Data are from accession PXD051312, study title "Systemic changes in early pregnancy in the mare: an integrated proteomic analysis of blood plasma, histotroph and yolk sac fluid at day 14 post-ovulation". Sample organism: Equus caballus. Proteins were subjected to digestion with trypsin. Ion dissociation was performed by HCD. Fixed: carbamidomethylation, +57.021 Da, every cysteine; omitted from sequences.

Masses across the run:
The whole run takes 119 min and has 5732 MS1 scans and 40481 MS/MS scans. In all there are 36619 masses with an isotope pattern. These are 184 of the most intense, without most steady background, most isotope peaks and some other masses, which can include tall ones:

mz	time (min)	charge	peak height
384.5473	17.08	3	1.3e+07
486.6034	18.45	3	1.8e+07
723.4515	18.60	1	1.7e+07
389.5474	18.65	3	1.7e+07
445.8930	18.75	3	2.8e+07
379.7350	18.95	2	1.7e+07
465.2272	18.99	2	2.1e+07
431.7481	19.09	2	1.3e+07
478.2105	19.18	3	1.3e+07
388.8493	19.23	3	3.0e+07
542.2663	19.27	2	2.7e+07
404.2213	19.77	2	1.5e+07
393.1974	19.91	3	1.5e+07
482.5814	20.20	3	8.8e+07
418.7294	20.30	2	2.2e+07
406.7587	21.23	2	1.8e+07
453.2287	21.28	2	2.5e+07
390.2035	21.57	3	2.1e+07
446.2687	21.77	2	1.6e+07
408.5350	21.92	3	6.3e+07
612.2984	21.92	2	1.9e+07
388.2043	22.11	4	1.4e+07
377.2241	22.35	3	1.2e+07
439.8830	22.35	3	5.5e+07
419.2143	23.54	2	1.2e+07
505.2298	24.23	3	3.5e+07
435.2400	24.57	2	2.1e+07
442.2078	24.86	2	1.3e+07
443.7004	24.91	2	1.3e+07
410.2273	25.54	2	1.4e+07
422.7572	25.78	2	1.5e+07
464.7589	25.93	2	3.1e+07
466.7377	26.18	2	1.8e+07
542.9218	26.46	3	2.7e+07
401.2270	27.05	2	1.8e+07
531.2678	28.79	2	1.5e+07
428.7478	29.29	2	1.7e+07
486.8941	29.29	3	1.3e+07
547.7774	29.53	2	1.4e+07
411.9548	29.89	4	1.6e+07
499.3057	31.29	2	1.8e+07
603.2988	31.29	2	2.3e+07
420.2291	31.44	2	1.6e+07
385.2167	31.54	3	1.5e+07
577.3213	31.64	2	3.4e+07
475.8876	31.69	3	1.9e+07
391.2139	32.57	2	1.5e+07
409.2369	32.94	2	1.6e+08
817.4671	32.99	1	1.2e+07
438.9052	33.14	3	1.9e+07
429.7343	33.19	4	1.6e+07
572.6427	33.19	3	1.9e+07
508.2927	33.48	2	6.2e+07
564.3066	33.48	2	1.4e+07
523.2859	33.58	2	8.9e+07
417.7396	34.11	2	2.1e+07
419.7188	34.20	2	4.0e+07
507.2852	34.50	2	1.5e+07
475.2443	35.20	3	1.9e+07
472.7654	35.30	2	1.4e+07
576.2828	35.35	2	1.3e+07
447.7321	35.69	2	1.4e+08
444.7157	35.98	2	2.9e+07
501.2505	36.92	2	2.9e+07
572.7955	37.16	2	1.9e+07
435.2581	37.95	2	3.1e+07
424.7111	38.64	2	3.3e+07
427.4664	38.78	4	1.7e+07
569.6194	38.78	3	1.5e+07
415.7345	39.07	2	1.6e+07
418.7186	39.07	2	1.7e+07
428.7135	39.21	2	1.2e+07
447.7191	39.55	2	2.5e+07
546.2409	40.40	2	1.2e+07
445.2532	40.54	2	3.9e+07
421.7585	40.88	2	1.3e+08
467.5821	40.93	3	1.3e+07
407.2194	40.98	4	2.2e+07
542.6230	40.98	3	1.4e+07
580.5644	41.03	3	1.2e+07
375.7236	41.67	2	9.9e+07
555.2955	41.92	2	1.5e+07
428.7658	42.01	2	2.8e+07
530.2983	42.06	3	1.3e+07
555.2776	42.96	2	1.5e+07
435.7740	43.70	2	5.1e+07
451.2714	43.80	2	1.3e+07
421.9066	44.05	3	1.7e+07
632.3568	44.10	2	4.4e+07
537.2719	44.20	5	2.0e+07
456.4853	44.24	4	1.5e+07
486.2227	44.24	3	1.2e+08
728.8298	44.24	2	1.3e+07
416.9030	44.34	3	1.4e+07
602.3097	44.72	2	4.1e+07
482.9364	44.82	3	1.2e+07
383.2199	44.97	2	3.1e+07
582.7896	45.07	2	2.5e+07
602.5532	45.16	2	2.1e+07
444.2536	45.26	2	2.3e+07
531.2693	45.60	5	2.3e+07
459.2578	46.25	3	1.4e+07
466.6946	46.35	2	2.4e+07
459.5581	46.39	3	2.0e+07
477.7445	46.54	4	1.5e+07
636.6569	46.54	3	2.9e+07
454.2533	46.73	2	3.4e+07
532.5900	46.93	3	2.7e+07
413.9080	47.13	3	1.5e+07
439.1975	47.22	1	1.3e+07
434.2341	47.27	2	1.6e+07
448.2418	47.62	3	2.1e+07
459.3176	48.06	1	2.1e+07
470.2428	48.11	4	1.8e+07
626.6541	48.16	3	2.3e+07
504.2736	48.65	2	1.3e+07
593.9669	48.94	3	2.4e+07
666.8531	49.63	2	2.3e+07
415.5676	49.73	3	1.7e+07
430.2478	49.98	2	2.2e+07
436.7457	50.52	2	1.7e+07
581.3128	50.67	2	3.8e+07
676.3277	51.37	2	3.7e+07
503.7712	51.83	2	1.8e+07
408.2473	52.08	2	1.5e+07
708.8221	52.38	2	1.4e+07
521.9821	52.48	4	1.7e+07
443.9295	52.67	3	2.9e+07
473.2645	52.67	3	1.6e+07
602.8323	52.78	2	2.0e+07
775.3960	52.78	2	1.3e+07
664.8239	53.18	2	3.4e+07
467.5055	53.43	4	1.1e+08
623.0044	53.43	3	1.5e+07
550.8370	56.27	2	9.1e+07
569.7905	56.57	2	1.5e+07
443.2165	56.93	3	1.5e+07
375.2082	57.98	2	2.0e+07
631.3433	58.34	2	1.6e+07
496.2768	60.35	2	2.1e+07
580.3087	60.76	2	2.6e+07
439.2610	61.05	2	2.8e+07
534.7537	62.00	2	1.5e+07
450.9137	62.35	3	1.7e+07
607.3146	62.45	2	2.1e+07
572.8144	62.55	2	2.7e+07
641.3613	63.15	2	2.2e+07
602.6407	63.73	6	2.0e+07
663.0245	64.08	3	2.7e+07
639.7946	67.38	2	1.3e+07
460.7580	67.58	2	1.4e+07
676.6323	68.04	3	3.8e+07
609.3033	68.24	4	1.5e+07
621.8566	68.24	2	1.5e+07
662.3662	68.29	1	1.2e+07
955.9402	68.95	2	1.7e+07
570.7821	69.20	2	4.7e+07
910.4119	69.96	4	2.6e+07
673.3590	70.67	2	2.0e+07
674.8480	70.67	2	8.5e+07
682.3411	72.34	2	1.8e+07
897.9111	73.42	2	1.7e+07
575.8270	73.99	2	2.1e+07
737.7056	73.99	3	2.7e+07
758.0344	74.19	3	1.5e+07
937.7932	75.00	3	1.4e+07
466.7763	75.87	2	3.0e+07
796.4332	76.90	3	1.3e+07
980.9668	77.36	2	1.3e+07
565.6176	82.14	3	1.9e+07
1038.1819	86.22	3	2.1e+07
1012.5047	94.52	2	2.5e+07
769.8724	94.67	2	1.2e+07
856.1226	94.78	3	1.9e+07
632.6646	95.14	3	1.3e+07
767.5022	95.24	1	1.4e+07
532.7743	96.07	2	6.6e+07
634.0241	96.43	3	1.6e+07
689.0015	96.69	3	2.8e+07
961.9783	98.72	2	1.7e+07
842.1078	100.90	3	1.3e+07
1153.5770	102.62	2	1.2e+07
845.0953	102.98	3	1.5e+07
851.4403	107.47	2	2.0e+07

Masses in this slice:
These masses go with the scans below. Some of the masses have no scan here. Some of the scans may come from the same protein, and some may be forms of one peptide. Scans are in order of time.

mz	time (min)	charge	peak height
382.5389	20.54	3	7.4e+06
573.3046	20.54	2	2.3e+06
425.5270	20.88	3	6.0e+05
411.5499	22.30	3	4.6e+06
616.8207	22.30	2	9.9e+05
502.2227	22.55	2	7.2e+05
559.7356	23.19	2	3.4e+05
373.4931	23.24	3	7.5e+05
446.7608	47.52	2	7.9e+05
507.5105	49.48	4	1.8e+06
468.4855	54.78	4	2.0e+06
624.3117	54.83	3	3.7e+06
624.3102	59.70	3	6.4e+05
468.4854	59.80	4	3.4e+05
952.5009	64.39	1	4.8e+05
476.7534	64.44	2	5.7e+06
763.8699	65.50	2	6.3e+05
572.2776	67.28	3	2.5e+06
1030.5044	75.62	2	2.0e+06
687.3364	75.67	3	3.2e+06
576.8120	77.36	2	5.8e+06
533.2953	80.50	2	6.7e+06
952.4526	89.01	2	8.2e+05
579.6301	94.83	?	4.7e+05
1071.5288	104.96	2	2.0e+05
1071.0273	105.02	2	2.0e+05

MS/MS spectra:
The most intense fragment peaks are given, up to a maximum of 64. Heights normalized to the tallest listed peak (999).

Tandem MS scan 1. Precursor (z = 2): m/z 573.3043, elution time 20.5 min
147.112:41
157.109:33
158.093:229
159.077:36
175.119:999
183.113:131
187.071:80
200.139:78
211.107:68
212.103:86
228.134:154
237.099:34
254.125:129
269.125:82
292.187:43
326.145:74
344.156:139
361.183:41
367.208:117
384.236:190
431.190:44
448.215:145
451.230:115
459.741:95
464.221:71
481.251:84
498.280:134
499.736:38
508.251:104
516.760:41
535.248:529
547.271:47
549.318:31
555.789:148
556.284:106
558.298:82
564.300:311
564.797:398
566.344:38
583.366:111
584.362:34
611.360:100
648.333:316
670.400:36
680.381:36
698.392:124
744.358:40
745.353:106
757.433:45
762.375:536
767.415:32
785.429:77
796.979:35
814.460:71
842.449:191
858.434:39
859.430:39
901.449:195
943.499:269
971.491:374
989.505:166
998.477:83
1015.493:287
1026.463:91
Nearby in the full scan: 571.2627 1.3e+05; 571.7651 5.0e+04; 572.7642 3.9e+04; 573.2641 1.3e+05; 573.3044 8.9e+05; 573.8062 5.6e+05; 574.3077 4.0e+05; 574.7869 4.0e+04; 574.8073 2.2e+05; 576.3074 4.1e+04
Ions assigned: 175.12 (y1 +R); 361.18 (y3 +GE); 448.22 (y4 +S); 535.25 (y5 +S); 648.33 (y6 +L); 762.38 (y7 +N); 459.74 (y8^2+ +R); 516.76 (y9^2+ +N); 228.13 (b2 +LN); 384.24 (b3 +R); 498.28 (b4 +N); 611.36 (b5 +L); 698.39 (b6 +S); 785.43 (b7 +S); 842.45 (b8 +G); 971.49 (b9 +E); 157.11 (y1-H2O); 158.09 (y1-NH3); 344.16 (y3-NH3); 431.19 (y4-NH3); 744.36 (y7-H2O); 745.35 (y7-NH3); 901.45 (y8-NH3); 451.23 (y8-NH3^2+); 1015.49 (y9-NH3); 508.25 (y9-NH3^2+); 211.11 (b2-NH3); 367.21 (b3-NH3); 481.25 (b4-NH3); 680.38 (b6-H2O); 767.42 (b7-H2O); 200.14 (a2); 583.37 (a5); 670.40 (a6); 757.43 (a7); 943.50 (a9); 564.30 (p-H2O^2+); 564.80 (p-NH3^2+); 159.08 (int. GE-CO); 187.07 (int. GE)
Sequence: LNRNLSSGER
Est. probability: 99%
Protein: protein-glutamine gamma-glutamyltransferase (TGM3, F6YMM5)

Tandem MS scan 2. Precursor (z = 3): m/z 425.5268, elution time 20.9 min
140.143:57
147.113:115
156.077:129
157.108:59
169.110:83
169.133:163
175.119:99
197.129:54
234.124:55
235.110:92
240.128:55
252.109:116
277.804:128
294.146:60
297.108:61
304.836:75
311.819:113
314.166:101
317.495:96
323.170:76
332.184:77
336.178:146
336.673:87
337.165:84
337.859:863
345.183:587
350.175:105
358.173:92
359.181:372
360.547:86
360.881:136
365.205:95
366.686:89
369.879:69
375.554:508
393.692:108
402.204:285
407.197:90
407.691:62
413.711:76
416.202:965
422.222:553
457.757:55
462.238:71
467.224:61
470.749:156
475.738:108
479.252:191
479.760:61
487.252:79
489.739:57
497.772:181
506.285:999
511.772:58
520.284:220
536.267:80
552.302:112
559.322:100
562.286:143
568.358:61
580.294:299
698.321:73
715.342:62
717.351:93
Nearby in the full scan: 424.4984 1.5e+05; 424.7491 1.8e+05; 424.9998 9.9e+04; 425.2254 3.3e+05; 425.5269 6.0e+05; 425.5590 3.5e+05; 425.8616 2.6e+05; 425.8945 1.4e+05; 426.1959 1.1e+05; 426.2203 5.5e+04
Ions assigned: 297.11 (y2 +YD); 365.21 (b3 +RAH); 479.25 (b4 +N); 240.13 (b4^2+); 580.29 (b5 +T); 717.35 (b6 +H); 359.18 (b6^2+); 416.20 (b7^2+ +N); 489.74 (b8^2+ +F); 562.29 (b5-H2O); 350.18 (b6-H2O^2+); 407.20 (b7-H2O^2+); 407.69 (b7-NH3^2+); 552.30 (a5)
Sequence: RAHNTHNFYD
Est. probability: 99%
Protein: protein-glutamine gamma-glutamyltransferase (TGM3, F6YMM5)

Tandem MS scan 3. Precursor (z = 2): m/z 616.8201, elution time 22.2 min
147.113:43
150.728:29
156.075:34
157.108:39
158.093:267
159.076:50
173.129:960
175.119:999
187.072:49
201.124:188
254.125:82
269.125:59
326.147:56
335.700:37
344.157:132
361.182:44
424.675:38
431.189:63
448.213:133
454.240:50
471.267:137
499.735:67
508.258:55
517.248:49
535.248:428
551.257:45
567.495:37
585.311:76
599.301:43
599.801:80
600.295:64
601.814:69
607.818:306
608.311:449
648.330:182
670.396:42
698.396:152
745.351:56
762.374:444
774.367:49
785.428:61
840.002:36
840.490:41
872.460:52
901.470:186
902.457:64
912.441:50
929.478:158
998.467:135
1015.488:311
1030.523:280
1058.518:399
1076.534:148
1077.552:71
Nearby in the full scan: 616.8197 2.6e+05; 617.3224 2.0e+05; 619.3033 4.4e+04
Compared with scan 1, this peptide measures about 87.03 Da heavier. Recurring here: scan 1's y1, y3, y4, y5, y6 and y7. Moved by the same mass: that scan's b3 to 471.27 (b4 here), b4 to 585.31 (b5 here), b5 to 698.40 (b6 here), b6 to 785.43 (b7 here), b7 to 872.46 (b8 here).
Ions assigned: 175.12 (y1 +R); 361.18 (y3 +GE); 448.21 (y4 +S); 535.25 (y5 +S); 648.33 (y6 +L); 762.37 (y7 +N); 201.12 (b2 +SL); 471.27 (b4 +NR); 585.31 (b5 +N); 698.40 (b6 +L); 785.43 (b7 +S); 872.46 (b8 +S); 929.48 (b9 +G); 1058.52 (b10 +E); 157.11 (y1-H2O); 158.09 (y1-NH3); 344.16 (y3-NH3); 431.19 (y4-NH3); 745.35 (y7-NH3); 1015.49 (y9-NH3); 454.24 (b4-NH3); 173.13 (a2); 670.40 (a6); 1030.52 (a10); 607.82 (p-H2O^2+); 608.31 (p-NH3^2+); 159.08 (int. GE-CO); 187.07 (int. GE)
Sequence: SLNRNLSSGER
Est. probability: 99%
Protein: protein-glutamine gamma-glutamyltransferase (TGM3, F6YMM5)

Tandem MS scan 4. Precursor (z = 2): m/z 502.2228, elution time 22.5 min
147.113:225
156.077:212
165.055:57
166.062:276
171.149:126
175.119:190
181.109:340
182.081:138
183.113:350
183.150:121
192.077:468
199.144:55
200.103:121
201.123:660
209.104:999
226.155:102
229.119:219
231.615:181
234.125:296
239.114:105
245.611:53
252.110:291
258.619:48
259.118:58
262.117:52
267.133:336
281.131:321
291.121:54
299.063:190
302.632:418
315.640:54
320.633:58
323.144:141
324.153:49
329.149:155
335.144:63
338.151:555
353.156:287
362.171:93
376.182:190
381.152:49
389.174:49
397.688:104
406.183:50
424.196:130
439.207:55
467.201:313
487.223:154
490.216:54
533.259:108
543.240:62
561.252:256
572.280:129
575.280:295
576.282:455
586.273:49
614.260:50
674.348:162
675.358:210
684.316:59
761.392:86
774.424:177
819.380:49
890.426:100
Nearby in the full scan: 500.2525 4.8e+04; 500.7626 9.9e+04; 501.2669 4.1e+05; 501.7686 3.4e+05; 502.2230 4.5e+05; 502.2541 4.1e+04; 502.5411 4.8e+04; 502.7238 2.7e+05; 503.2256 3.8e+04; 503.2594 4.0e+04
Ions assigned: 182.08 (y1 +Y); 329.15 (y2 +F); 209.10 (b2 +AH); 323.14 (b3 +N); 424.20 (b4 +T); 561.25 (b5 +H); 281.13 (b5^2+); 338.15 (b6^2+ +N); 406.18 (b4-H2O); 543.24 (b5-H2O); 181.11 (a2); 533.26 (a5); 335.14 (int. HNT-H2O); 353.16 (int. HNT); 467.20 (int. NTHN); 490.22 (int. HNTH)
Sequence: AHNTHNFY
Est. probability: 98%
Protein: protein-glutamine gamma-glutamyltransferase (TGM3, F6YMM5)

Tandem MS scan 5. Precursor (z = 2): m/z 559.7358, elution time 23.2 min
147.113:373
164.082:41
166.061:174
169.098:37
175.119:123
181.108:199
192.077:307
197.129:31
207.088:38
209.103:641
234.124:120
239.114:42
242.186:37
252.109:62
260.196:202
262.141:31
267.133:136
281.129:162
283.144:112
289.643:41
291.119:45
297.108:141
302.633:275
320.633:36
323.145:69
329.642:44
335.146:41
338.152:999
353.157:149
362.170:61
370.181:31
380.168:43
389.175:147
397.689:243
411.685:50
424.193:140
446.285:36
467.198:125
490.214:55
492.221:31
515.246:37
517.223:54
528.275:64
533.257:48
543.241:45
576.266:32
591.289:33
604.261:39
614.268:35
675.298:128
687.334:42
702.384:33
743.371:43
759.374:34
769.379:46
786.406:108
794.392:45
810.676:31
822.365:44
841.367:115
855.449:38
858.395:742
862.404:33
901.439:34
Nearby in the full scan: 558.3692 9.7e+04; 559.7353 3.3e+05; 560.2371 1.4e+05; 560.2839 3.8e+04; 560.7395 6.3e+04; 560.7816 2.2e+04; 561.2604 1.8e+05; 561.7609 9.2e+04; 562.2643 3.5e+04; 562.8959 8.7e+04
Compared with scan 4, this peptide measures about 115.03 Da heavier. Shared peaks include that scan's b2, b3, b4, b5^2+ and b6^2+. Shifted by that mass: that scan's y1 to 297.11 (y2 here).
Ions assigned: 297.11 (y2 +YD); 209.10 (b2 +AH); 323.15 (b3 +N); 424.19 (b4 +T); 281.13 (b5^2+ +H); 675.30 (b6 +N); 338.15 (b6^2+); 822.37 (b7 +F); 411.69 (b7^2+); 543.24 (b5-H2O); 329.64 (b6-NH3^2+); 181.11 (a2); 335.15 (int. HNT-H2O); 353.16 (int. HNT); 467.20 (int. NTHN); 490.21 (int. HNTH)
Sequence: AHNTHNFYD
Est. probability: 98%
Protein: protein-glutamine gamma-glutamyltransferase (TGM3, F6YMM5)

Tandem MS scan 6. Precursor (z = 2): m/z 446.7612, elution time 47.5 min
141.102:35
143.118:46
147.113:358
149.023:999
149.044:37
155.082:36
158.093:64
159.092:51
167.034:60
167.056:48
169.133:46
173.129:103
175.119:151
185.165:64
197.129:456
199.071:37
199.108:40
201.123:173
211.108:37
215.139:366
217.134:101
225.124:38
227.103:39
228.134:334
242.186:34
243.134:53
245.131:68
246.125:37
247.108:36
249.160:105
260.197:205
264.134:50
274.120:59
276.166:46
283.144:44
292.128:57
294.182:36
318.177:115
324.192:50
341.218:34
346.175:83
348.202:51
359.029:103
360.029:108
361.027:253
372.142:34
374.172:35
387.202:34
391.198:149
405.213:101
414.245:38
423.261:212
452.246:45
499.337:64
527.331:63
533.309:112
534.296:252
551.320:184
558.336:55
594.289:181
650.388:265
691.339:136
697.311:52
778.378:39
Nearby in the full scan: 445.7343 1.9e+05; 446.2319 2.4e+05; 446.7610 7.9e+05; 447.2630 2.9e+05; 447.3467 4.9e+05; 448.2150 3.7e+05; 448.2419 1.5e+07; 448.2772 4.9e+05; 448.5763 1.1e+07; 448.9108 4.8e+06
Ions assigned: 147.11 (y1 +K); 260.20 (y2 +L); 423.26 (y3 +Y); 551.32 (y4 +Q); 276.17 (y4^2+); 650.39 (y5 +V); 243.13 (b2 +EI); 242.19 (y2-H2O); 533.31 (y4-H2O); 534.30 (y4-NH3); 225.12 (b2-H2O); 324.19 (b3-H2O); 452.25 (b4-H2O); 215.14 (a2); 341.22 (int. IVQ); 391.20 (int. VQY); 405.21 (int. QYL)
Sequence: EIVQYLK
Est. probability: 90%
Protein: N-acetyllactosaminide beta-1,6-N-acetylglucosaminyl-transferase (LOC100063291, A0A9L0R1I6)

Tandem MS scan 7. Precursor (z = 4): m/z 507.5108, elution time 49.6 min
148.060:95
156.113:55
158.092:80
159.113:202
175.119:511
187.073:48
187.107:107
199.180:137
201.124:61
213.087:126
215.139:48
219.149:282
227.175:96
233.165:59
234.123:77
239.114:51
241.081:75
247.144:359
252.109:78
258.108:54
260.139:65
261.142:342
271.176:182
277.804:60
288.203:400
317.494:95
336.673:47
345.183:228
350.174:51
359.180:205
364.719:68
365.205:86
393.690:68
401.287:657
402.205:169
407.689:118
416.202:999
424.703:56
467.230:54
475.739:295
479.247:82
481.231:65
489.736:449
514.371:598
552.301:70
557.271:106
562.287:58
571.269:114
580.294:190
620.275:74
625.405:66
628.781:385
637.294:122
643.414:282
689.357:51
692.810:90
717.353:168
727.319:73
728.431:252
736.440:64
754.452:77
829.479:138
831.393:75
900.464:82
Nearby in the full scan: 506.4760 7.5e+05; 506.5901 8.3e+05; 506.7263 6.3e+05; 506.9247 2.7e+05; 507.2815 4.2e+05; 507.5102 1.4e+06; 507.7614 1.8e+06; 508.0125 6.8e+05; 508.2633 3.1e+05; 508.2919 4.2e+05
Relative to scan 2, this peptide measures about 752.46 Da heavier. Shared peaks include scan 2's b3, b4, b5, b6, b6^2+, b7^2+ and b8^2+.
Ions assigned: 175.12 (y1 +R); 288.20 (y2 +L); 401.29 (y3 +I); 514.37 (y4 +L); 643.41 (y5 +E); 365.21 (b3 +RAH); 479.25 (b4 +N); 580.29 (b5 +T); 717.35 (b6 +H); 359.18 (b6^2+); 831.39 (b7 +N); 416.20 (b7^2+); 277.80 (b7^3+); 489.74 (b8^2+ +F); 571.27 (b9^2+ +Y); 628.78 (b10^2+ +D); 692.81 (b11^2+ +Q); 158.09 (y1-NH3); 271.18 (y2-NH3); 625.41 (y5-H2O); 754.45 (y6-NH3); 562.29 (b5-H2O); 350.17 (b6-H2O^2+); 407.69 (b7-NH3^2+); 552.30 (a5); 689.36 (a6); 199.18 (int. LI-CO); 227.18 (int. LI); 239.11 (int. TH); 252.11 (int. HN); 258.11 (int. QE)
Sequence: RAHNTHNFYDQELILR
Est. probability: 99%
Protein: protein-glutamine gamma-glutamyltransferase (TGM3, F6YMM5)

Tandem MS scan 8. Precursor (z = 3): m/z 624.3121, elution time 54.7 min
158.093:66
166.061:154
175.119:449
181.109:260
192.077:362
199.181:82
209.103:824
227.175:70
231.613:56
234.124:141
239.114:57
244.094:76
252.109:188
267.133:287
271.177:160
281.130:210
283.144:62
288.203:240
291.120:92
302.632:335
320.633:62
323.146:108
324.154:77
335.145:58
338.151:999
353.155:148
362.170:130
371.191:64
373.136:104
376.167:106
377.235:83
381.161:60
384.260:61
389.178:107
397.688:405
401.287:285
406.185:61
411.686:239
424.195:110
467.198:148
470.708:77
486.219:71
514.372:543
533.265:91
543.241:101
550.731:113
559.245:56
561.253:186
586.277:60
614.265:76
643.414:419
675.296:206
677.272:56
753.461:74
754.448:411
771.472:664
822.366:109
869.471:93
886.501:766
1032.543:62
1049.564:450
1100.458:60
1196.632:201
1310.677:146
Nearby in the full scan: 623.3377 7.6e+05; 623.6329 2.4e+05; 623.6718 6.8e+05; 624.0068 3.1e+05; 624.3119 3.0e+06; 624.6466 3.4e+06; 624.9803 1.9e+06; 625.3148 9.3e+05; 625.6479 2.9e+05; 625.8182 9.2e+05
Compared with scan 7, the neutral mass is about 156.10 Da lighter. The peaks in common include that scan's y1, y2, y3, y4 and y5. Shifted by that mass, divided by the ion's charge: that scan's b3 to 209.10 (b2 here), b4 to 323.15 (b3 here), b5 to 424.20 (b4 here), b6 to 561.25 (b5 here), b6^2+ to 281.13 (b5^2+ here).
Ions assigned: 175.12 (y1 +R); 288.20 (y2 +L); 401.29 (y3 +I); 514.37 (y4 +L); 643.41 (y5 +E); 771.47 (y6 +Q); 886.50 (y7 +D); 1049.56 (y8 +Y); 1196.63 (y9 +F); 1310.68 (y10 +N); 209.10 (b2 +AH); 323.15 (b3 +N); 424.20 (b4 +T); 561.25 (b5 +H); 281.13 (b5^2+); 675.30 (b6 +N); 338.15 (b6^2+); 822.37 (b7 +F); 411.69 (b7^2+); 1100.46 (b9 +YD); 550.73 (b9^2+); 158.09 (y1-NH3); 271.18 (y2-NH3); 384.26 (y3-NH3); 753.46 (y6-H2O); 754.45 (y6-NH3); 377.24 (y6-H2O^2+); 869.47 (y7-NH3); 1032.54 (y8-NH3); 406.19 (b4-H2O); 543.24 (b5-H2O); 181.11 (a2); 199.18 (int. LI-CO); 227.18 (int. LI); 239.11 (int. TH); 244.09 (int. DQ); 252.11 (int. HN); 335.15 (int. HNT-H2O); 353.16 (int. HNT); 371.19 (int. QEL); 373.14 (int. DQE); 467.20 (int. NTHN); 486.22 (int. DQEL)
Sequence: AHNTHNFYDQELILR
Est. probability: 99%
Protein: protein-glutamine gamma-glutamyltransferase (TGM3, F6YMM5)

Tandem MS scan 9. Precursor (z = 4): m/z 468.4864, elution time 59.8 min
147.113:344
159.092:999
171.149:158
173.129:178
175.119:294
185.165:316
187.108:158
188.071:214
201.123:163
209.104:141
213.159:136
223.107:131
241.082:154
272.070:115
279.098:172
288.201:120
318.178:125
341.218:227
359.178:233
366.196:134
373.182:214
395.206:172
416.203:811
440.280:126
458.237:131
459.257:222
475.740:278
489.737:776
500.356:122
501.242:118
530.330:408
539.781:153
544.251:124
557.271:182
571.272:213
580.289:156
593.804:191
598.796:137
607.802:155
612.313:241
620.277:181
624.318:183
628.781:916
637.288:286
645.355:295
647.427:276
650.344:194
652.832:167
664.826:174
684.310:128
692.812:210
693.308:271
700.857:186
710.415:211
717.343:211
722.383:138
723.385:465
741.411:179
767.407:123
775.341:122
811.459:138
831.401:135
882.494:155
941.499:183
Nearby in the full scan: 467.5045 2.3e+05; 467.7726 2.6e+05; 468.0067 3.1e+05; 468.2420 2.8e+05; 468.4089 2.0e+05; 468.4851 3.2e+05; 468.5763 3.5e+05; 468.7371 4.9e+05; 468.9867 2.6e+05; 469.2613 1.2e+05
Against scan 7, this peptide measures about 156.10 Da lighter. Shared peaks include that scan's b6, b6^2+, b7, b7^2+, b8^2+, b9^2+, b10^2+ and b11^2+.
Ions assigned: 580.29 (b5); 717.34 (b6 +H); 359.18 (b6^2+); 831.40 (b7 +N); 416.20 (b7^2+); 489.74 (b8^2+ +F); 571.27 (b9^2+ +Y); 628.78 (b10^2+ +D); 692.81 (b11^2+ +Q); 620.28 (b10-NH3^2+); 684.31 (b11-NH3^2+); 693.31 (b11^2+ iso1)
Sequence: RAHNTHNFYDQELIL
Est. probability: 98%
Protein: protein-glutamine gamma-glutamyltransferase (TGM3, F6YMM5)

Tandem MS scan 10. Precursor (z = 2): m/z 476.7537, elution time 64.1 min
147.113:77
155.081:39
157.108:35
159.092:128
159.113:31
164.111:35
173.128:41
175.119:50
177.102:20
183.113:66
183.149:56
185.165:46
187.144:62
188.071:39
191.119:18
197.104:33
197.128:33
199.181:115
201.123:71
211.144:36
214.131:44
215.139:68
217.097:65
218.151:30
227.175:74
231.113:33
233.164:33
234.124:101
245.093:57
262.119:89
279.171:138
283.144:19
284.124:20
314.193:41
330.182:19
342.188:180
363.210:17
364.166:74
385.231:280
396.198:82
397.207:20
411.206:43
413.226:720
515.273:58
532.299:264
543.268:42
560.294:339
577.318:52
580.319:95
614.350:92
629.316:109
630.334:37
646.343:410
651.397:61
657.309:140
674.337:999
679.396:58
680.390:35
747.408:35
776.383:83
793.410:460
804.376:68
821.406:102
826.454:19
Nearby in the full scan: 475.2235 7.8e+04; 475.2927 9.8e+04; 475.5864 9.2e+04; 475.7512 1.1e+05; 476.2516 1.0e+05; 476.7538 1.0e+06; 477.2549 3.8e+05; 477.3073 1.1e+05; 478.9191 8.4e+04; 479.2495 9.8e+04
Ions assigned: 279.17 (y2 +FL); 214.13 (b2 +RG); 342.19 (b3 +Q); 413.23 (b4 +A); 560.29 (b5 +F); 674.34 (b6 +N); 821.41 (b7 +F); 411.21 (b7^2+); 197.10 (b2-NH3); 396.20 (b4-NH3); 543.27 (b5-NH3); 657.31 (b6-NH3); 804.38 (b7-NH3); 314.19 (a3); 385.23 (a4); 532.30 (a5); 646.34 (a6); 793.41 (a7); 234.12 (int. FN-CO); 262.12 (int. FN)
Sequence: RGQAFNFL
Est. probability: 99%
Protein: protein-glutamine gamma-glutamyltransferase (TGM3, F6YMM5)

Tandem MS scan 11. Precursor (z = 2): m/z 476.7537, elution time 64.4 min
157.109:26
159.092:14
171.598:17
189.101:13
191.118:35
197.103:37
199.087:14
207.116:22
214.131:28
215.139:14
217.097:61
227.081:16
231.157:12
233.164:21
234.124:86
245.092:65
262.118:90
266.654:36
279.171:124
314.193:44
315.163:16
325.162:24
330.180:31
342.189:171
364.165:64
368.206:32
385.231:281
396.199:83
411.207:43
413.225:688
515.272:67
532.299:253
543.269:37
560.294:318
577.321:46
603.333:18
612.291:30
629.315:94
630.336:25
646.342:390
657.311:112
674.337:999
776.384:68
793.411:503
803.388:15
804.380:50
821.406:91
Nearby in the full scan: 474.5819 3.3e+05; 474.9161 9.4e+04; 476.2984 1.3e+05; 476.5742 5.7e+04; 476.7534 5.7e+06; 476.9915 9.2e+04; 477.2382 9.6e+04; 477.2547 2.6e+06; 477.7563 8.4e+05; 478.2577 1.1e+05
The same precursor as scan 10 and at about the same time. Recurring here: scan 10's b2, b3, b4, b5, b6, b7, b7^2+ and y2.
Ions assigned: 279.17 (y2 +FL); 214.13 (b2 +RG); 342.19 (b3 +Q); 413.23 (b4 +A); 207.12 (b4^2+); 560.29 (b5 +F); 674.34 (b6 +N); 821.41 (b7 +F); 411.21 (b7^2+); 197.10 (b2-NH3); 325.16 (b3-NH3); 396.20 (b4-NH3); 543.27 (b5-NH3); 657.31 (b6-NH3); 803.39 (b7-H2O); 804.38 (b7-NH3); 314.19 (a3); 385.23 (a4); 532.30 (a5); 646.34 (a6); 793.41 (a7); 234.12 (int. FN-CO); 262.12 (int. FN)
Sequence: RGQAFNFL
Est. probability: 99%
Protein: protein-glutamine gamma-glutamyltransferase (TGM3, F6YMM5)

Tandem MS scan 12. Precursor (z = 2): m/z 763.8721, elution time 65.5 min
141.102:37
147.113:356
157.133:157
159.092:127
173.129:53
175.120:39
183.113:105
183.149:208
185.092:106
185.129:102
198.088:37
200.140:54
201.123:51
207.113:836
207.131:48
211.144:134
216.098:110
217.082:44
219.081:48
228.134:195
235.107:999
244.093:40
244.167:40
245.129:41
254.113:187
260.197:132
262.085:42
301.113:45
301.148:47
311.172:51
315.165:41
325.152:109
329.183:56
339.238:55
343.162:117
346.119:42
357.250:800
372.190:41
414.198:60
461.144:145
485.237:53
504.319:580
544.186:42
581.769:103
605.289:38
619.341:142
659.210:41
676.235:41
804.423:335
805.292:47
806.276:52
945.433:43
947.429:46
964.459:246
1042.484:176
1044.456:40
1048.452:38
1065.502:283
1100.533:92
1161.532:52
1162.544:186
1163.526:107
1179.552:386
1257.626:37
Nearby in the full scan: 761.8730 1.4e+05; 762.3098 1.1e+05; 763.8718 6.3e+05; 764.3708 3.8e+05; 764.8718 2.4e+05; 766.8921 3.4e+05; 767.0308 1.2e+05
Ions assigned: 147.11 (y1 +K); 260.20 (y2 +L); 357.25 (y3 +P); 504.32 (y4 +F); 619.34 (y5 +D); 804.42 (y7 +GQ); 964.46 (y8 +C); 1065.50 (y9 +T); 1179.55 (y10 +N); 235.11 (b2 +YA); 339.24 (y3-H2O); 947.43 (y8-NH3); 1161.53 (y10-H2O); 581.77 (y10-NH3^2+); 207.11 (a2); 157.13 (int. AI-CO); 183.15 (int. PL-CO); 185.13 (int. AI); 198.09 (int. NT-H2O); 200.14 (int. IN-CO); 211.14 (int. PL); 216.10 (int. NT); 228.13 (int. IN); 244.09 (int. QD); 245.13 (int. FP); 262.09 (int. TC); 301.11 (int. GQD); 311.17 (int. INT-H2O); 329.18 (int. INT); 346.12 (int. CGQ); 461.14 (int. CGQD)
Sequence: YAINTCGQDFPLK
Est. probability: 99%
Protein: N-acetyllactosaminide beta-1,6-N-acetylglucosaminyl-transferase (LOC100063291, A0A9L0R1I6)

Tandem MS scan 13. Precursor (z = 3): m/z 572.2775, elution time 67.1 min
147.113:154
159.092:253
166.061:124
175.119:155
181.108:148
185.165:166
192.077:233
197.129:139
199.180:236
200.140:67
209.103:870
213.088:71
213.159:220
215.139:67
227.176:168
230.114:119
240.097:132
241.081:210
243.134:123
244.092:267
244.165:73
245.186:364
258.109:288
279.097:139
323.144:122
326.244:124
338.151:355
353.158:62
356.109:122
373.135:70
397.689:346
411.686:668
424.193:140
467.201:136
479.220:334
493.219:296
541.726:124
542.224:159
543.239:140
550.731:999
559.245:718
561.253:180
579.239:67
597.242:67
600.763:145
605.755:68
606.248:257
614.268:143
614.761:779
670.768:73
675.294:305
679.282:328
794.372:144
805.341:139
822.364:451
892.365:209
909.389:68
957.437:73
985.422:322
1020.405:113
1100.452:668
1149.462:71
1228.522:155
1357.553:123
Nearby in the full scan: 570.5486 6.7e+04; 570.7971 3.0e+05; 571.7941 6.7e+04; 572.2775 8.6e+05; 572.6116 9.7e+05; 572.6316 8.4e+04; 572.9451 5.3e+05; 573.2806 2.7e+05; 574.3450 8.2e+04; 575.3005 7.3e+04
Compared with scan 8, this peptide measures about 156.10 Da lighter. Shared peaks include scan 8's b4, b5, b6, b6^2+, b7, b7^2+, b9 and b9^2+. Shifted by that mass: scan 8's y3 to 245.19 (y2 here).
Ions assigned: 245.19 (y2 +IL); 209.10 (b2 +AH); 323.14 (b3 +N); 424.19 (b4 +T); 561.25 (b5 +H); 675.29 (b6 +N); 338.15 (b6^2+); 822.36 (b7 +F); 411.69 (b7^2+); 985.42 (b8 +Y); 493.22 (b8^2+); 1100.45 (b9 +D); 550.73 (b9^2+); 1228.52 (b10 +Q); 614.76 (b10^2+); 1357.55 (b11 +E); 679.28 (b11^2+); 227.18 (y2-H2O); 543.24 (b5-H2O); 805.34 (b7-NH3); 541.73 (b9-H2O^2+); 542.22 (b9-NH3^2+); 605.76 (b10-H2O^2+); 606.25 (b10-NH3^2+); 670.77 (b11-NH3^2+); 181.11 (a2); 794.37 (a7); 957.44 (a8); 215.14 (int. EL-CO); 230.11 (int. QE-CO); 240.10 (int. QE-H2O); 243.13 (int. EL); 244.09 (int. DQ); 258.11 (int. QE); 279.10 (int. YD); 353.16 (int. HNT); 373.14 (int. DQE); 467.20 (int. NTHN)
Sequence: AHNTHNFYDQELIL
Est. probability: 99%
Protein: protein-glutamine gamma-glutamyltransferase (TGM3, F6YMM5)

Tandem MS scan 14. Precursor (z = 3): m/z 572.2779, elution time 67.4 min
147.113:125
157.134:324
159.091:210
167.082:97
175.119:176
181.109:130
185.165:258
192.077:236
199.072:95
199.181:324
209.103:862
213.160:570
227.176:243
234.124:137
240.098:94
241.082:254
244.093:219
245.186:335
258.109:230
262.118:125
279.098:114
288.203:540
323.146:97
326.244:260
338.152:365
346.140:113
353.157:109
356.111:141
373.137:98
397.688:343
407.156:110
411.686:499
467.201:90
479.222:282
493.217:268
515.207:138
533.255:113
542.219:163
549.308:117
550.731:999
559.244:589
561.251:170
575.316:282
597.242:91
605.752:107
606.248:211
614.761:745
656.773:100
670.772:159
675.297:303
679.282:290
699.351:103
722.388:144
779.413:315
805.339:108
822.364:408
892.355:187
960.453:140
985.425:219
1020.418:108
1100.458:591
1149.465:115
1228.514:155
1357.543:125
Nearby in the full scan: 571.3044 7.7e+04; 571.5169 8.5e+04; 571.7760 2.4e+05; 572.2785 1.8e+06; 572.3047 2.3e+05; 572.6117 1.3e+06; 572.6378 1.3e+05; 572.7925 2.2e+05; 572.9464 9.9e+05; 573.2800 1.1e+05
Same precursor as scan 13 and at about the same time. Shared peaks include scan 13's b8, b8^2+, b9, b9^2+, b10, b10^2+, b11^2+ and y2.
Ions assigned: 245.19 (y2 +IL); 209.10 (b2 +AH); 323.15 (b3 +N); 561.25 (b5 +TH); 675.30 (b6 +N); 338.15 (b6^2+); 822.36 (b7 +F); 411.69 (b7^2+); 985.43 (b8 +Y); 493.22 (b8^2+); 1100.46 (b9 +D); 550.73 (b9^2+); 1228.51 (b10 +Q); 614.76 (b10^2+); 679.28 (b11^2+ +E); 227.18 (y2-H2O); 805.34 (b7-NH3); 542.22 (b9-NH3^2+); 605.75 (b10-H2O^2+); 606.25 (b10-NH3^2+); 670.77 (b11-NH3^2+); 181.11 (a2); 533.26 (a5); 234.12 (int. NF-CO); 240.10 (int. QE-H2O); 244.09 (int. DQ); 258.11 (int. QE); 262.12 (int. NF); 279.10 (int. YD); 353.16 (int. HNT); 373.14 (int. DQE); 407.16 (int. YDQ); 467.20 (int. NTHN)
Sequence: AHNTHNFYDQELIL
Est. probability: 99%
Protein: protein-glutamine gamma-glutamyltransferase (TGM3, F6YMM5)

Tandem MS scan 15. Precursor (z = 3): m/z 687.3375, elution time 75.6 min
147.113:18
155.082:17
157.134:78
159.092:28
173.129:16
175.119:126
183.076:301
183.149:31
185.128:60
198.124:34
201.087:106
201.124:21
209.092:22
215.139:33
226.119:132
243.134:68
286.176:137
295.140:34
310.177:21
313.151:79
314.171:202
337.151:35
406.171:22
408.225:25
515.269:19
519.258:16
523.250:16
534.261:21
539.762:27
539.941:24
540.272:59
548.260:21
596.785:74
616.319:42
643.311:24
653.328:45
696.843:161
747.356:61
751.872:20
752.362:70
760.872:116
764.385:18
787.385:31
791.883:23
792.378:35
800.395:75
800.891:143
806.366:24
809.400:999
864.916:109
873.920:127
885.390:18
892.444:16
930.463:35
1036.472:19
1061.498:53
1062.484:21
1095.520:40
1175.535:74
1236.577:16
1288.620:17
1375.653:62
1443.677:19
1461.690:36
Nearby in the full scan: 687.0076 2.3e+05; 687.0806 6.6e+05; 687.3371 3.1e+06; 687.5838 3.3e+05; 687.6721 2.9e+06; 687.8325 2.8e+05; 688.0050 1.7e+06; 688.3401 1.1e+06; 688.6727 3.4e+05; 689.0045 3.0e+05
Ions assigned: 175.12 (y1 +R); 764.39 (y6); 892.44 (y7 +Q); 539.76 (y8^2+ +W); 596.79 (y9^2+ +N); 653.33 (y10^2+ +I); 696.84 (y11^2+ +S); 760.87 (y12^2+ +Q); 809.40 (y13^2+ +P); 873.92 (y14^2+ +E); 930.46 (y15^2+ +L); 201.09 (b2 +[Acetyl]-SA); 314.17 (b3 +L); 540.27 (b5 +EP); 515.27 (y4-NH3); 616.32 (y5-NH3); 747.36 (y6-NH3); 1061.50 (y8-NH3); 1175.54 (y9-NH3); 1288.62 (y10-NH3); 1375.65 (y11-NH3); 751.87 (y12-H2O^2+); 752.36 (y12-NH3^2+); 800.40 (y13-H2O^2+); 800.89 (y13-NH3^2+); 864.92 (y14-H2O^2+); 183.08 (b2-H2O); 286.18 (a3); 157.13 (int. AL-CO); 173.13 (int. SI-CO); 185.13 (int. AL); 198.12 (int. PQ-CO); 201.12 (int. SI); 215.14 (int. LE-CO); 226.12 (int. PQ); 243.13 (int. LE); 295.14 (int. PQS-H2O); 313.15 (int. PQS); 159.09 (immonium W)
Sequence: [Acetyl]-SALEPQSINWQMTSNRR
Est. probability: 99%
Protein: protein-glutamine gamma-glutamyltransferase (TGM3, F6YMM5)

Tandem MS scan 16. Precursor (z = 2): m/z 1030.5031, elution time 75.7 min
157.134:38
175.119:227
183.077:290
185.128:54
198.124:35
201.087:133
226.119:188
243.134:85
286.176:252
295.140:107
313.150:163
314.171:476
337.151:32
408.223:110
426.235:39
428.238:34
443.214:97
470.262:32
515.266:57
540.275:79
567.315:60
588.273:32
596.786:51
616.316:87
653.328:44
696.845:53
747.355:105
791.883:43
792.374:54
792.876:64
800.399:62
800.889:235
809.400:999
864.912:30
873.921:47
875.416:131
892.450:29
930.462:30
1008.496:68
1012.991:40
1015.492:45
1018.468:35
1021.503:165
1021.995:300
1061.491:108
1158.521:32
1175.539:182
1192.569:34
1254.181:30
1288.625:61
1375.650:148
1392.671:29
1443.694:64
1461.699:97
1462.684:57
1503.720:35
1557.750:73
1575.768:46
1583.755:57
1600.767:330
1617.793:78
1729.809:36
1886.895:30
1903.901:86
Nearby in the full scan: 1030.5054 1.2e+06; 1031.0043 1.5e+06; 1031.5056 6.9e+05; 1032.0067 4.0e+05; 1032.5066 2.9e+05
Same neutral mass as scan 15, at another charge and at about the same time. Recurring here: that scan's y1, y7, y9^2+, y10^2+, y11^2+, y13^2+, y14^2+ and y15^2+.
Ions assigned: 175.12 (y1 +R); 892.45 (y7); 1192.57 (y9 +NW); 596.79 (y9^2+); 653.33 (y10^2+ +I); 1392.67 (y11 +S); 696.85 (y11^2+); 1617.79 (y13 +PQ); 809.40 (y13^2+); 873.92 (y14^2+ +E); 930.46 (y15^2+ +L); 201.09 (b2 +[Acetyl]-SA); 314.17 (b3 +L); 443.21 (b4 +E); 428.24 (y3-NH3); 515.27 (y4-NH3); 616.32 (y5-NH3); 747.36 (y6-NH3); 875.42 (y7-NH3); 1061.49 (y8-NH3); 1175.54 (y9-NH3); 588.27 (y9-NH3^2+); 1288.63 (y10-NH3); 1375.65 (y11-NH3); 1503.72 (y12-NH3); 1600.77 (y13-NH3); 800.40 (y13-H2O^2+); 800.89 (y13-NH3^2+); 864.91 (y14-H2O^2+); 183.08 (b2-H2O); 286.18 (a3); 1021.50 (p-H2O^2+); 1022.00 (p-NH3^2+); 157.13 (int. AL-CO); 185.13 (int. AL); 198.12 (int. PQ-CO); 226.12 (int. PQ); 243.13 (int. LE); 295.14 (int. PQS-H2O); 313.15 (int. PQS); 426.24 (int. PQSI); 540.28 (int. PQSIN)
Sequence: [Acetyl]-SALEPQSINWQMTSNRR
Est. probability: 99%
Protein: protein-glutamine gamma-glutamyltransferase (TGM3, F6YMM5)

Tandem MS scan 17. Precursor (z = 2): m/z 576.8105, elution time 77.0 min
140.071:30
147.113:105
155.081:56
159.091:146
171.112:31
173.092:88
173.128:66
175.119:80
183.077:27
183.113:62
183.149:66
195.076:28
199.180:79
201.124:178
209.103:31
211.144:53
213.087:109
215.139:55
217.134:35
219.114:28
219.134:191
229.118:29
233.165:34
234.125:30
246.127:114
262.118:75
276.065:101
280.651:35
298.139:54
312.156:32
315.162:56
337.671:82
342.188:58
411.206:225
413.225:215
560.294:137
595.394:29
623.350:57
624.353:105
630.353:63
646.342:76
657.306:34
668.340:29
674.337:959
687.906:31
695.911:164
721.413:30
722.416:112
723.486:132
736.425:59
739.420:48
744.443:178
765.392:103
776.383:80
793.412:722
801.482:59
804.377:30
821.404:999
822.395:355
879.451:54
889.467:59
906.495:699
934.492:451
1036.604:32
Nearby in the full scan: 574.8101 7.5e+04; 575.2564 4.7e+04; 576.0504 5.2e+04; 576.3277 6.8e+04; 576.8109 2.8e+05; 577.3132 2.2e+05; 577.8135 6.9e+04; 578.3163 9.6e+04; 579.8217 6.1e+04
Against scan 10, this peptide measures about 200.11 Da heavier. Recurring here: scan 10's b3, b4, b5, b6, b7 and b7^2+.
Ions assigned: 219.13 (y2 +LS); 342.19 (b3 +RGQ); 413.23 (b4 +A); 560.29 (b5 +F); 280.65 (b5^2+); 674.34 (b6 +N); 337.67 (b6^2+); 821.40 (b7 +F); 411.21 (b7^2+); 934.49 (b8 +L); 201.12 (y2-H2O); 657.31 (b6-NH3); 804.38 (b7-NH3); 646.34 (a6); 793.41 (a7); 906.50 (a8); 219.11 (int. AF); 234.13 (int. FN-CO); 262.12 (int. FN)
Sequence: RGQAFNFLLS
Est. probability: 99%
Protein: protein-glutamine gamma-glutamyltransferase (TGM3, F6YMM5)

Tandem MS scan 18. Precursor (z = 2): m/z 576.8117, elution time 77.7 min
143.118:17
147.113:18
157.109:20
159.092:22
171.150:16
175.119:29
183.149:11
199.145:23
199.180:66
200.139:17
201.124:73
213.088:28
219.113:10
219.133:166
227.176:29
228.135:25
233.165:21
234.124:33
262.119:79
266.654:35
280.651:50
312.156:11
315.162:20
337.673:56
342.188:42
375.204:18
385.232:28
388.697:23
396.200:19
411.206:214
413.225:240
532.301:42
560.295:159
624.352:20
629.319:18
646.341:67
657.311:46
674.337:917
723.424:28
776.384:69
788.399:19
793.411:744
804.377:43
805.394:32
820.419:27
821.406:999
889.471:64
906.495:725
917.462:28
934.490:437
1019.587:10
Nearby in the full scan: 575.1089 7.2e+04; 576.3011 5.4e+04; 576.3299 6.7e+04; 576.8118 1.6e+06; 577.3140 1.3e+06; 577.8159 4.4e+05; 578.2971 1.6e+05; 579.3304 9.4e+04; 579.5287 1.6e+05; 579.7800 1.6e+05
The same precursor as scan 17. The peaks in common include that scan's b5, b5^2+, b6, b6^2+, b7, b7^2+, b8 and y2.
Ions assigned: 219.13 (y2 +LS); 342.19 (b3 +RGQ); 413.23 (b4 +A); 560.30 (b5 +F); 280.65 (b5^2+); 674.34 (b6 +N); 337.67 (b6^2+); 821.41 (b7 +F); 411.21 (b7^2+); 934.49 (b8 +L); 201.12 (y2-H2O); 396.20 (b4-NH3); 657.31 (b6-NH3); 804.38 (b7-NH3); 917.46 (b8-NH3); 385.23 (a4); 532.30 (a5); 646.34 (a6); 793.41 (a7); 906.50 (a8); 199.18 (int. LL-CO); 219.11 (int. AF); 227.18 (int. LL); 234.12 (int. FN-CO); 262.12 (int. FN); 375.20 (int. NFL)
Sequence: RGQAFNFLLS
Est. probability: 99%
Protein: protein-glutamine gamma-glutamyltransferase (TGM3, F6YMM5)

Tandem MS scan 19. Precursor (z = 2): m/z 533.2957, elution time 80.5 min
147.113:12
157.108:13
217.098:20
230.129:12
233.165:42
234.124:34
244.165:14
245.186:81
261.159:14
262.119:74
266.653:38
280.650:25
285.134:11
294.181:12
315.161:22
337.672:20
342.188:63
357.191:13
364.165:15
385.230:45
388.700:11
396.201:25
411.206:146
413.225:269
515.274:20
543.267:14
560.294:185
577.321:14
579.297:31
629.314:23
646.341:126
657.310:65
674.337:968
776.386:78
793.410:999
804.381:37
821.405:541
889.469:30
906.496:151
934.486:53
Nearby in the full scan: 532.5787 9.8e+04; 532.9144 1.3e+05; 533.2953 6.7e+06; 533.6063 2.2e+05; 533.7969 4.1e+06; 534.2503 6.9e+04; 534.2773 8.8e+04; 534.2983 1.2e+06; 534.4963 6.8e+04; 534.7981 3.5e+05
Against scan 17, this peptide measures about 87.03 Da lighter. Shared peaks include that scan's b4, b5, b5^2+, b6, b6^2+, b7, b7^2+ and b8.
Ions assigned: 245.19 (y2 +LL); 342.19 (b3 +RGQ); 413.23 (b4 +A); 560.29 (b5 +F); 280.65 (b5^2+); 674.34 (b6 +N); 337.67 (b6^2+); 821.41 (b7 +F); 411.21 (b7^2+); 934.49 (b8 +L); 396.20 (b4-NH3); 543.27 (b5-NH3); 657.31 (b6-NH3); 804.38 (b7-NH3); 385.23 (a4); 646.34 (a6); 793.41 (a7); 906.50 (a8); 233.17 (int. FL-CO); 234.12 (int. FN-CO); 261.16 (int. FL); 262.12 (int. FN)
Sequence: RGQAFNFLL
Est. probability: 99%
Protein: protein-glutamine gamma-glutamyltransferase (TGM3, F6YMM5)

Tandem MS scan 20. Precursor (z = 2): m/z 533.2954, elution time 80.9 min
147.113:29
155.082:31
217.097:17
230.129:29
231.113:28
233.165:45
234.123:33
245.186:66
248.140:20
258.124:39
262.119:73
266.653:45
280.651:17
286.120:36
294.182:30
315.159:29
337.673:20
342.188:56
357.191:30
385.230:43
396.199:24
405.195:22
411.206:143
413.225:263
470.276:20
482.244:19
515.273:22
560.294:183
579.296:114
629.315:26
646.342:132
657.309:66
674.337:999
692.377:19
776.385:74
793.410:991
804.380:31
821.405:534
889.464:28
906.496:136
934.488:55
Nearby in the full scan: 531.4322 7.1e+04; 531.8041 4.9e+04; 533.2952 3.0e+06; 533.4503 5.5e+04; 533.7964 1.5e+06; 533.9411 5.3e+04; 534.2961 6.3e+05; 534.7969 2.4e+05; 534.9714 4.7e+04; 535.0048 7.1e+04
The same precursor as scan 19 and at about the same time. Recurring here: that scan's b5, b5^2+, b6, b6^2+, b7, b7^2+, b8 and y2.
Ions assigned: 245.19 (y2 +LL); 342.19 (b3 +RGQ); 413.23 (b4 +A); 560.29 (b5 +F); 280.65 (b5^2+); 674.34 (b6 +N); 337.67 (b6^2+); 821.41 (b7 +F); 411.21 (b7^2+); 934.49 (b8 +L); 396.20 (b4-NH3); 657.31 (b6-NH3); 804.38 (b7-NH3); 385.23 (a4); 646.34 (a6); 793.41 (a7); 906.50 (a8); 234.12 (int. FN-CO); 262.12 (int. FN)
Sequence: RGQAFNFLL
Est. probability: 99%
Protein: protein-glutamine gamma-glutamyltransferase (TGM3, F6YMM5)

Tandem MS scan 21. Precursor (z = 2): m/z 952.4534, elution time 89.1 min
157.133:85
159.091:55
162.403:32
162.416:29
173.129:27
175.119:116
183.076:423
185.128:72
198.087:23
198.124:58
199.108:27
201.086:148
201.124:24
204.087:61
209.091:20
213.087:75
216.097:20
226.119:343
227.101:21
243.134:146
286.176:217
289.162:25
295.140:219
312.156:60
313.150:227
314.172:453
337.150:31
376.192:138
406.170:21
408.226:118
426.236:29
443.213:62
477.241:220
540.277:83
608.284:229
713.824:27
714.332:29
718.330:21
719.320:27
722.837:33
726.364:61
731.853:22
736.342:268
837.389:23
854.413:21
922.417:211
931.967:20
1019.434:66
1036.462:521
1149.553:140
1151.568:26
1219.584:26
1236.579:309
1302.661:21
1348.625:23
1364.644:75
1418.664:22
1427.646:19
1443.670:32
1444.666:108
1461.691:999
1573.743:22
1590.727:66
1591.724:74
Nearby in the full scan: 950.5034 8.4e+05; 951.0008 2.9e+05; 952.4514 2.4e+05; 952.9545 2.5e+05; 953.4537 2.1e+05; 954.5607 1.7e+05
Against scan 15, the neutral mass is about 156.10 Da lighter. Shared peaks include scan 15's b2, b3 and y1. Shifted by that mass: that scan's y6 to 608.28 (y5 here), y7 to 736.34 (y6 here).
Ions assigned: 175.12 (y1 +R); 289.16 (y2 +N); 376.19 (y3 +S); 477.24 (y4 +T); 608.28 (y5 +M); 736.34 (y6 +Q); 922.42 (y7 +W); 1036.46 (y8 +N); 1149.55 (y9 +I); 1236.58 (y10 +S); 1364.64 (y11 +Q); 1461.69 (y12 +P); 1590.73 (y13 +E); 201.09 (b2 +[Acetyl]-SA); 314.17 (b3 +L); 443.21 (b4 +E); 1427.65 (b12); 718.33 (y6-H2O); 719.32 (y6-NH3); 1019.43 (y8-NH3); 1443.67 (y12-H2O); 1444.67 (y12-NH3); 722.84 (y12-NH3^2+); 183.08 (b2-H2O); 286.18 (a3); 157.13 (int. AL-CO); 173.13 (int. SI-CO); 185.13 (int. AL); 198.09 (int. QS-H2O); 198.12 (int. PQ-CO); 199.11 (int. EP-CO); 201.12 (int. SI); 209.09 (int. EP-H2O); 216.10 (int. QS); 226.12 (int. PQ); 227.10 (int. EP); 243.13 (int. LE); 295.14 (int. PQS-H2O); 313.15 (int. PQS); 426.24 (int. PQSI); 540.28 (int. PQSIN); 159.09 (immonium W); 1591.72 (y13 iso1)
Sequence: [Acetyl]-SALEPQSINWQMTSNR
Est. probability: 99%
Protein: protein-glutamine gamma-glutamyltransferase (TGM3, F6YMM5)

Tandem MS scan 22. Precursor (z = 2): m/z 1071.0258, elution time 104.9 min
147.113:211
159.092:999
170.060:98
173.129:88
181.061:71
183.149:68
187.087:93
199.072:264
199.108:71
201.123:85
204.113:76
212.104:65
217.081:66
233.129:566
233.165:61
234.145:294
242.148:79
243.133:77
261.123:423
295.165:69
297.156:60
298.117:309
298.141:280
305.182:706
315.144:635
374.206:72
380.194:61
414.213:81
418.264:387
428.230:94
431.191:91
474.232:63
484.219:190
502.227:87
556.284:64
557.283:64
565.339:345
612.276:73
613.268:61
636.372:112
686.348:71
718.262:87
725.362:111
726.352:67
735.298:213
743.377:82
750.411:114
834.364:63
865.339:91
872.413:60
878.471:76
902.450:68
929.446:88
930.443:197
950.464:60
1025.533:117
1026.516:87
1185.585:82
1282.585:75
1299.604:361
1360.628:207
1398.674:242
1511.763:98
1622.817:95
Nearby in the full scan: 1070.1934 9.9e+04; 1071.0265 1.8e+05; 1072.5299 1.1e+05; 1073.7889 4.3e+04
Ions assigned: 147.11 (y1 +K); 234.15 (y2 +S); 305.18 (y3 +A); 418.26 (y4 +I); 565.34 (y5 +F); 636.37 (y6 +A); 750.41 (y7 +N); 878.47 (y8 +Q); 1025.53 (y9 +F); 1185.59 (y10 +C); 1299.60 (y11 +N); 1398.67 (y12 +V); 1511.76 (y13 +L); 217.08 (b2 +ES); 502.23 (b4 +VW); 743.38 (b6 +QL); 1282.59 (y11-NH3); 1622.82 (y14-NH3); 199.07 (b2-H2O); 298.14 (b3-H2O); 484.22 (b4-H2O); 612.28 (b5-H2O); 613.27 (b5-NH3); 725.36 (b6-H2O); 726.35 (b6-NH3); 474.23 (a4); 242.15 (int. QL); 315.14 (int. WQ); 414.21 (int. VWQ); 428.23 (int. WQL); 159.09 (immonium W)
Sequence: ESVWQLVNCFQNAFIASK
Est. probability: 99%
Protein: N-acetyllactosaminide beta-1,6-N-acetylglucosaminyl-transferase (LOC100063291, A0A9L0R1I6)

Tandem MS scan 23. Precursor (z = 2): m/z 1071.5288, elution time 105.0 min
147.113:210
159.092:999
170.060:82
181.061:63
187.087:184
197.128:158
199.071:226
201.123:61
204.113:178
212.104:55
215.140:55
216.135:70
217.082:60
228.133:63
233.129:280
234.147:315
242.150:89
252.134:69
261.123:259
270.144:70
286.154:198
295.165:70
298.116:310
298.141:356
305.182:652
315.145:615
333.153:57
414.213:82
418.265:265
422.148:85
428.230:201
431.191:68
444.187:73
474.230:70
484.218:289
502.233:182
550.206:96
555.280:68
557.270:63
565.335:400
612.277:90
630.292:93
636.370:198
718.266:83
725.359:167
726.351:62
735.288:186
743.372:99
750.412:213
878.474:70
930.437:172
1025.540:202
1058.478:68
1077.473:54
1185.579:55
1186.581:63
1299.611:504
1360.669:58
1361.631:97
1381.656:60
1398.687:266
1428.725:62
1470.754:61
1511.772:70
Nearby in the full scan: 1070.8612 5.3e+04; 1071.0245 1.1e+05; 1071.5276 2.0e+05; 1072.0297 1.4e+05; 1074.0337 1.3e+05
Ions assigned: 147.11 (y1 +K); 234.15 (y2 +S); 305.18 (y3 +A); 418.27 (y4 +I); 565.34 (y5 +F); 636.37 (y6 +A); 750.41 (y7 +N); 878.47 (y8 +Q); 1025.54 (y9 +F); 1185.58 (y10 +C); 1299.61 (y11 +N); 1398.69 (y12 +V); 1511.77 (y13 +L); 217.08 (b2 +ES); 502.23 (b4 +VW); 630.29 (b5 +Q); 743.37 (b6 +L); 216.14 (y2-H2O); 1381.66 (y12-NH3); 199.07 (b2-H2O); 298.14 (b3-H2O); 484.22 (b4-H2O); 612.28 (b5-H2O); 725.36 (b6-H2O); 726.35 (b6-NH3); 242.15 (int. QL); 286.15 (int. VW); 315.15 (int. WQ); 333.15 (int. NAF); 414.21 (int. VWQ); 422.15 (int. NCF); 428.23 (int. WQL); 550.21 (int. NCFQ); 159.09 (immonium W); 1186.58 (y10 iso1)
Sequence: ESVWQLVNCFQNAFIASK at M+1
Est. probability: 99%
Protein: N-acetyllactosaminide beta-1,6-N-acetylglucosaminyl-transferase (LOC100063291, A0A9L0R1I6)

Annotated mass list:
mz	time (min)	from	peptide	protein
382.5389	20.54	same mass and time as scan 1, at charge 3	LNRNLSSGER	TGM3
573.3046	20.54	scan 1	LNRNLSSGER	TGM3
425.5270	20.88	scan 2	RAHNTHNFYD	TGM3
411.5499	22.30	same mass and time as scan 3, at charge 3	SLNRNLSSGER	TGM3
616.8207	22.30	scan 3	SLNRNLSSGER	TGM3
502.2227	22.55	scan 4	AHNTHNFY	TGM3
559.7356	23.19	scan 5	AHNTHNFYD	TGM3
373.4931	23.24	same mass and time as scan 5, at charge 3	AHNTHNFYD	TGM3
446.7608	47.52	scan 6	EIVQYLK	N-acetyllactosaminide beta-1,6-N-acetylglucosaminyl-transferase (A0A9L0R1I6)
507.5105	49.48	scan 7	RAHNTHNFYDQELILR	TGM3
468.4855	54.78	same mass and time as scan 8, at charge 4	AHNTHNFYDQELILR	TGM3
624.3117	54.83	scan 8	AHNTHNFYDQELILR	TGM3
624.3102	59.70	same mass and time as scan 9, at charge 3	RAHNTHNFYDQELIL	TGM3
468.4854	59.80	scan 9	RAHNTHNFYDQELIL	TGM3
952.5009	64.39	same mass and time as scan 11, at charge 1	RGQAFNFL	TGM3
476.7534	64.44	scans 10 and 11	RGQAFNFL	TGM3
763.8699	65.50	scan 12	YAINTCGQDFPLK	N-acetyllactosaminide beta-1,6-N-acetylglucosaminyl-transferase (A0A9L0R1I6)
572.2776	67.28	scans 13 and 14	AHNTHNFYDQELIL	TGM3
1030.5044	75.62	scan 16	[Acetyl]-SALEPQSINWQMTSNRR	TGM3
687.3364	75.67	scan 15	[Acetyl]-SALEPQSINWQMTSNRR	TGM3
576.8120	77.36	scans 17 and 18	RGQAFNFLLS	TGM3
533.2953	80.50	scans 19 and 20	RGQAFNFLL	TGM3
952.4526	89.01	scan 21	[Acetyl]-SALEPQSINWQMTSNR	TGM3
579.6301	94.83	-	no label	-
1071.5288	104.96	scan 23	ESVWQLVNCFQNAFIASK at M+1	N-acetyllactosaminide beta-1,6-N-acetylglucosaminyl-transferase (A0A9L0R1I6)
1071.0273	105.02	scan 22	ESVWQLVNCFQNAFIASK	N-acetyllactosaminide beta-1,6-N-acetylglucosaminyl-transferase (A0A9L0R1I6)

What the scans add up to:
- Scans 1, 2, 3, 4, 5, 7, 8, 9, 10, 11, 13, 14, 15, 16, 17, 18, 19, 20 and 21: 14 peptides of protein-glutamine gamma-glutamyltransferase (TGM3, F6YMM5). These scans cover residues 2-53 of its 694 residues.
- Scans 6, 12, 22 and 23: 3 peptides of N-acetyllactosaminide beta-1,6-N-acetylglucosaminyl-transferase (LOC100063291, A0A9L0R1I6). These scans cover residues 185-197, 201-207 and 466-483 of its 699 residues.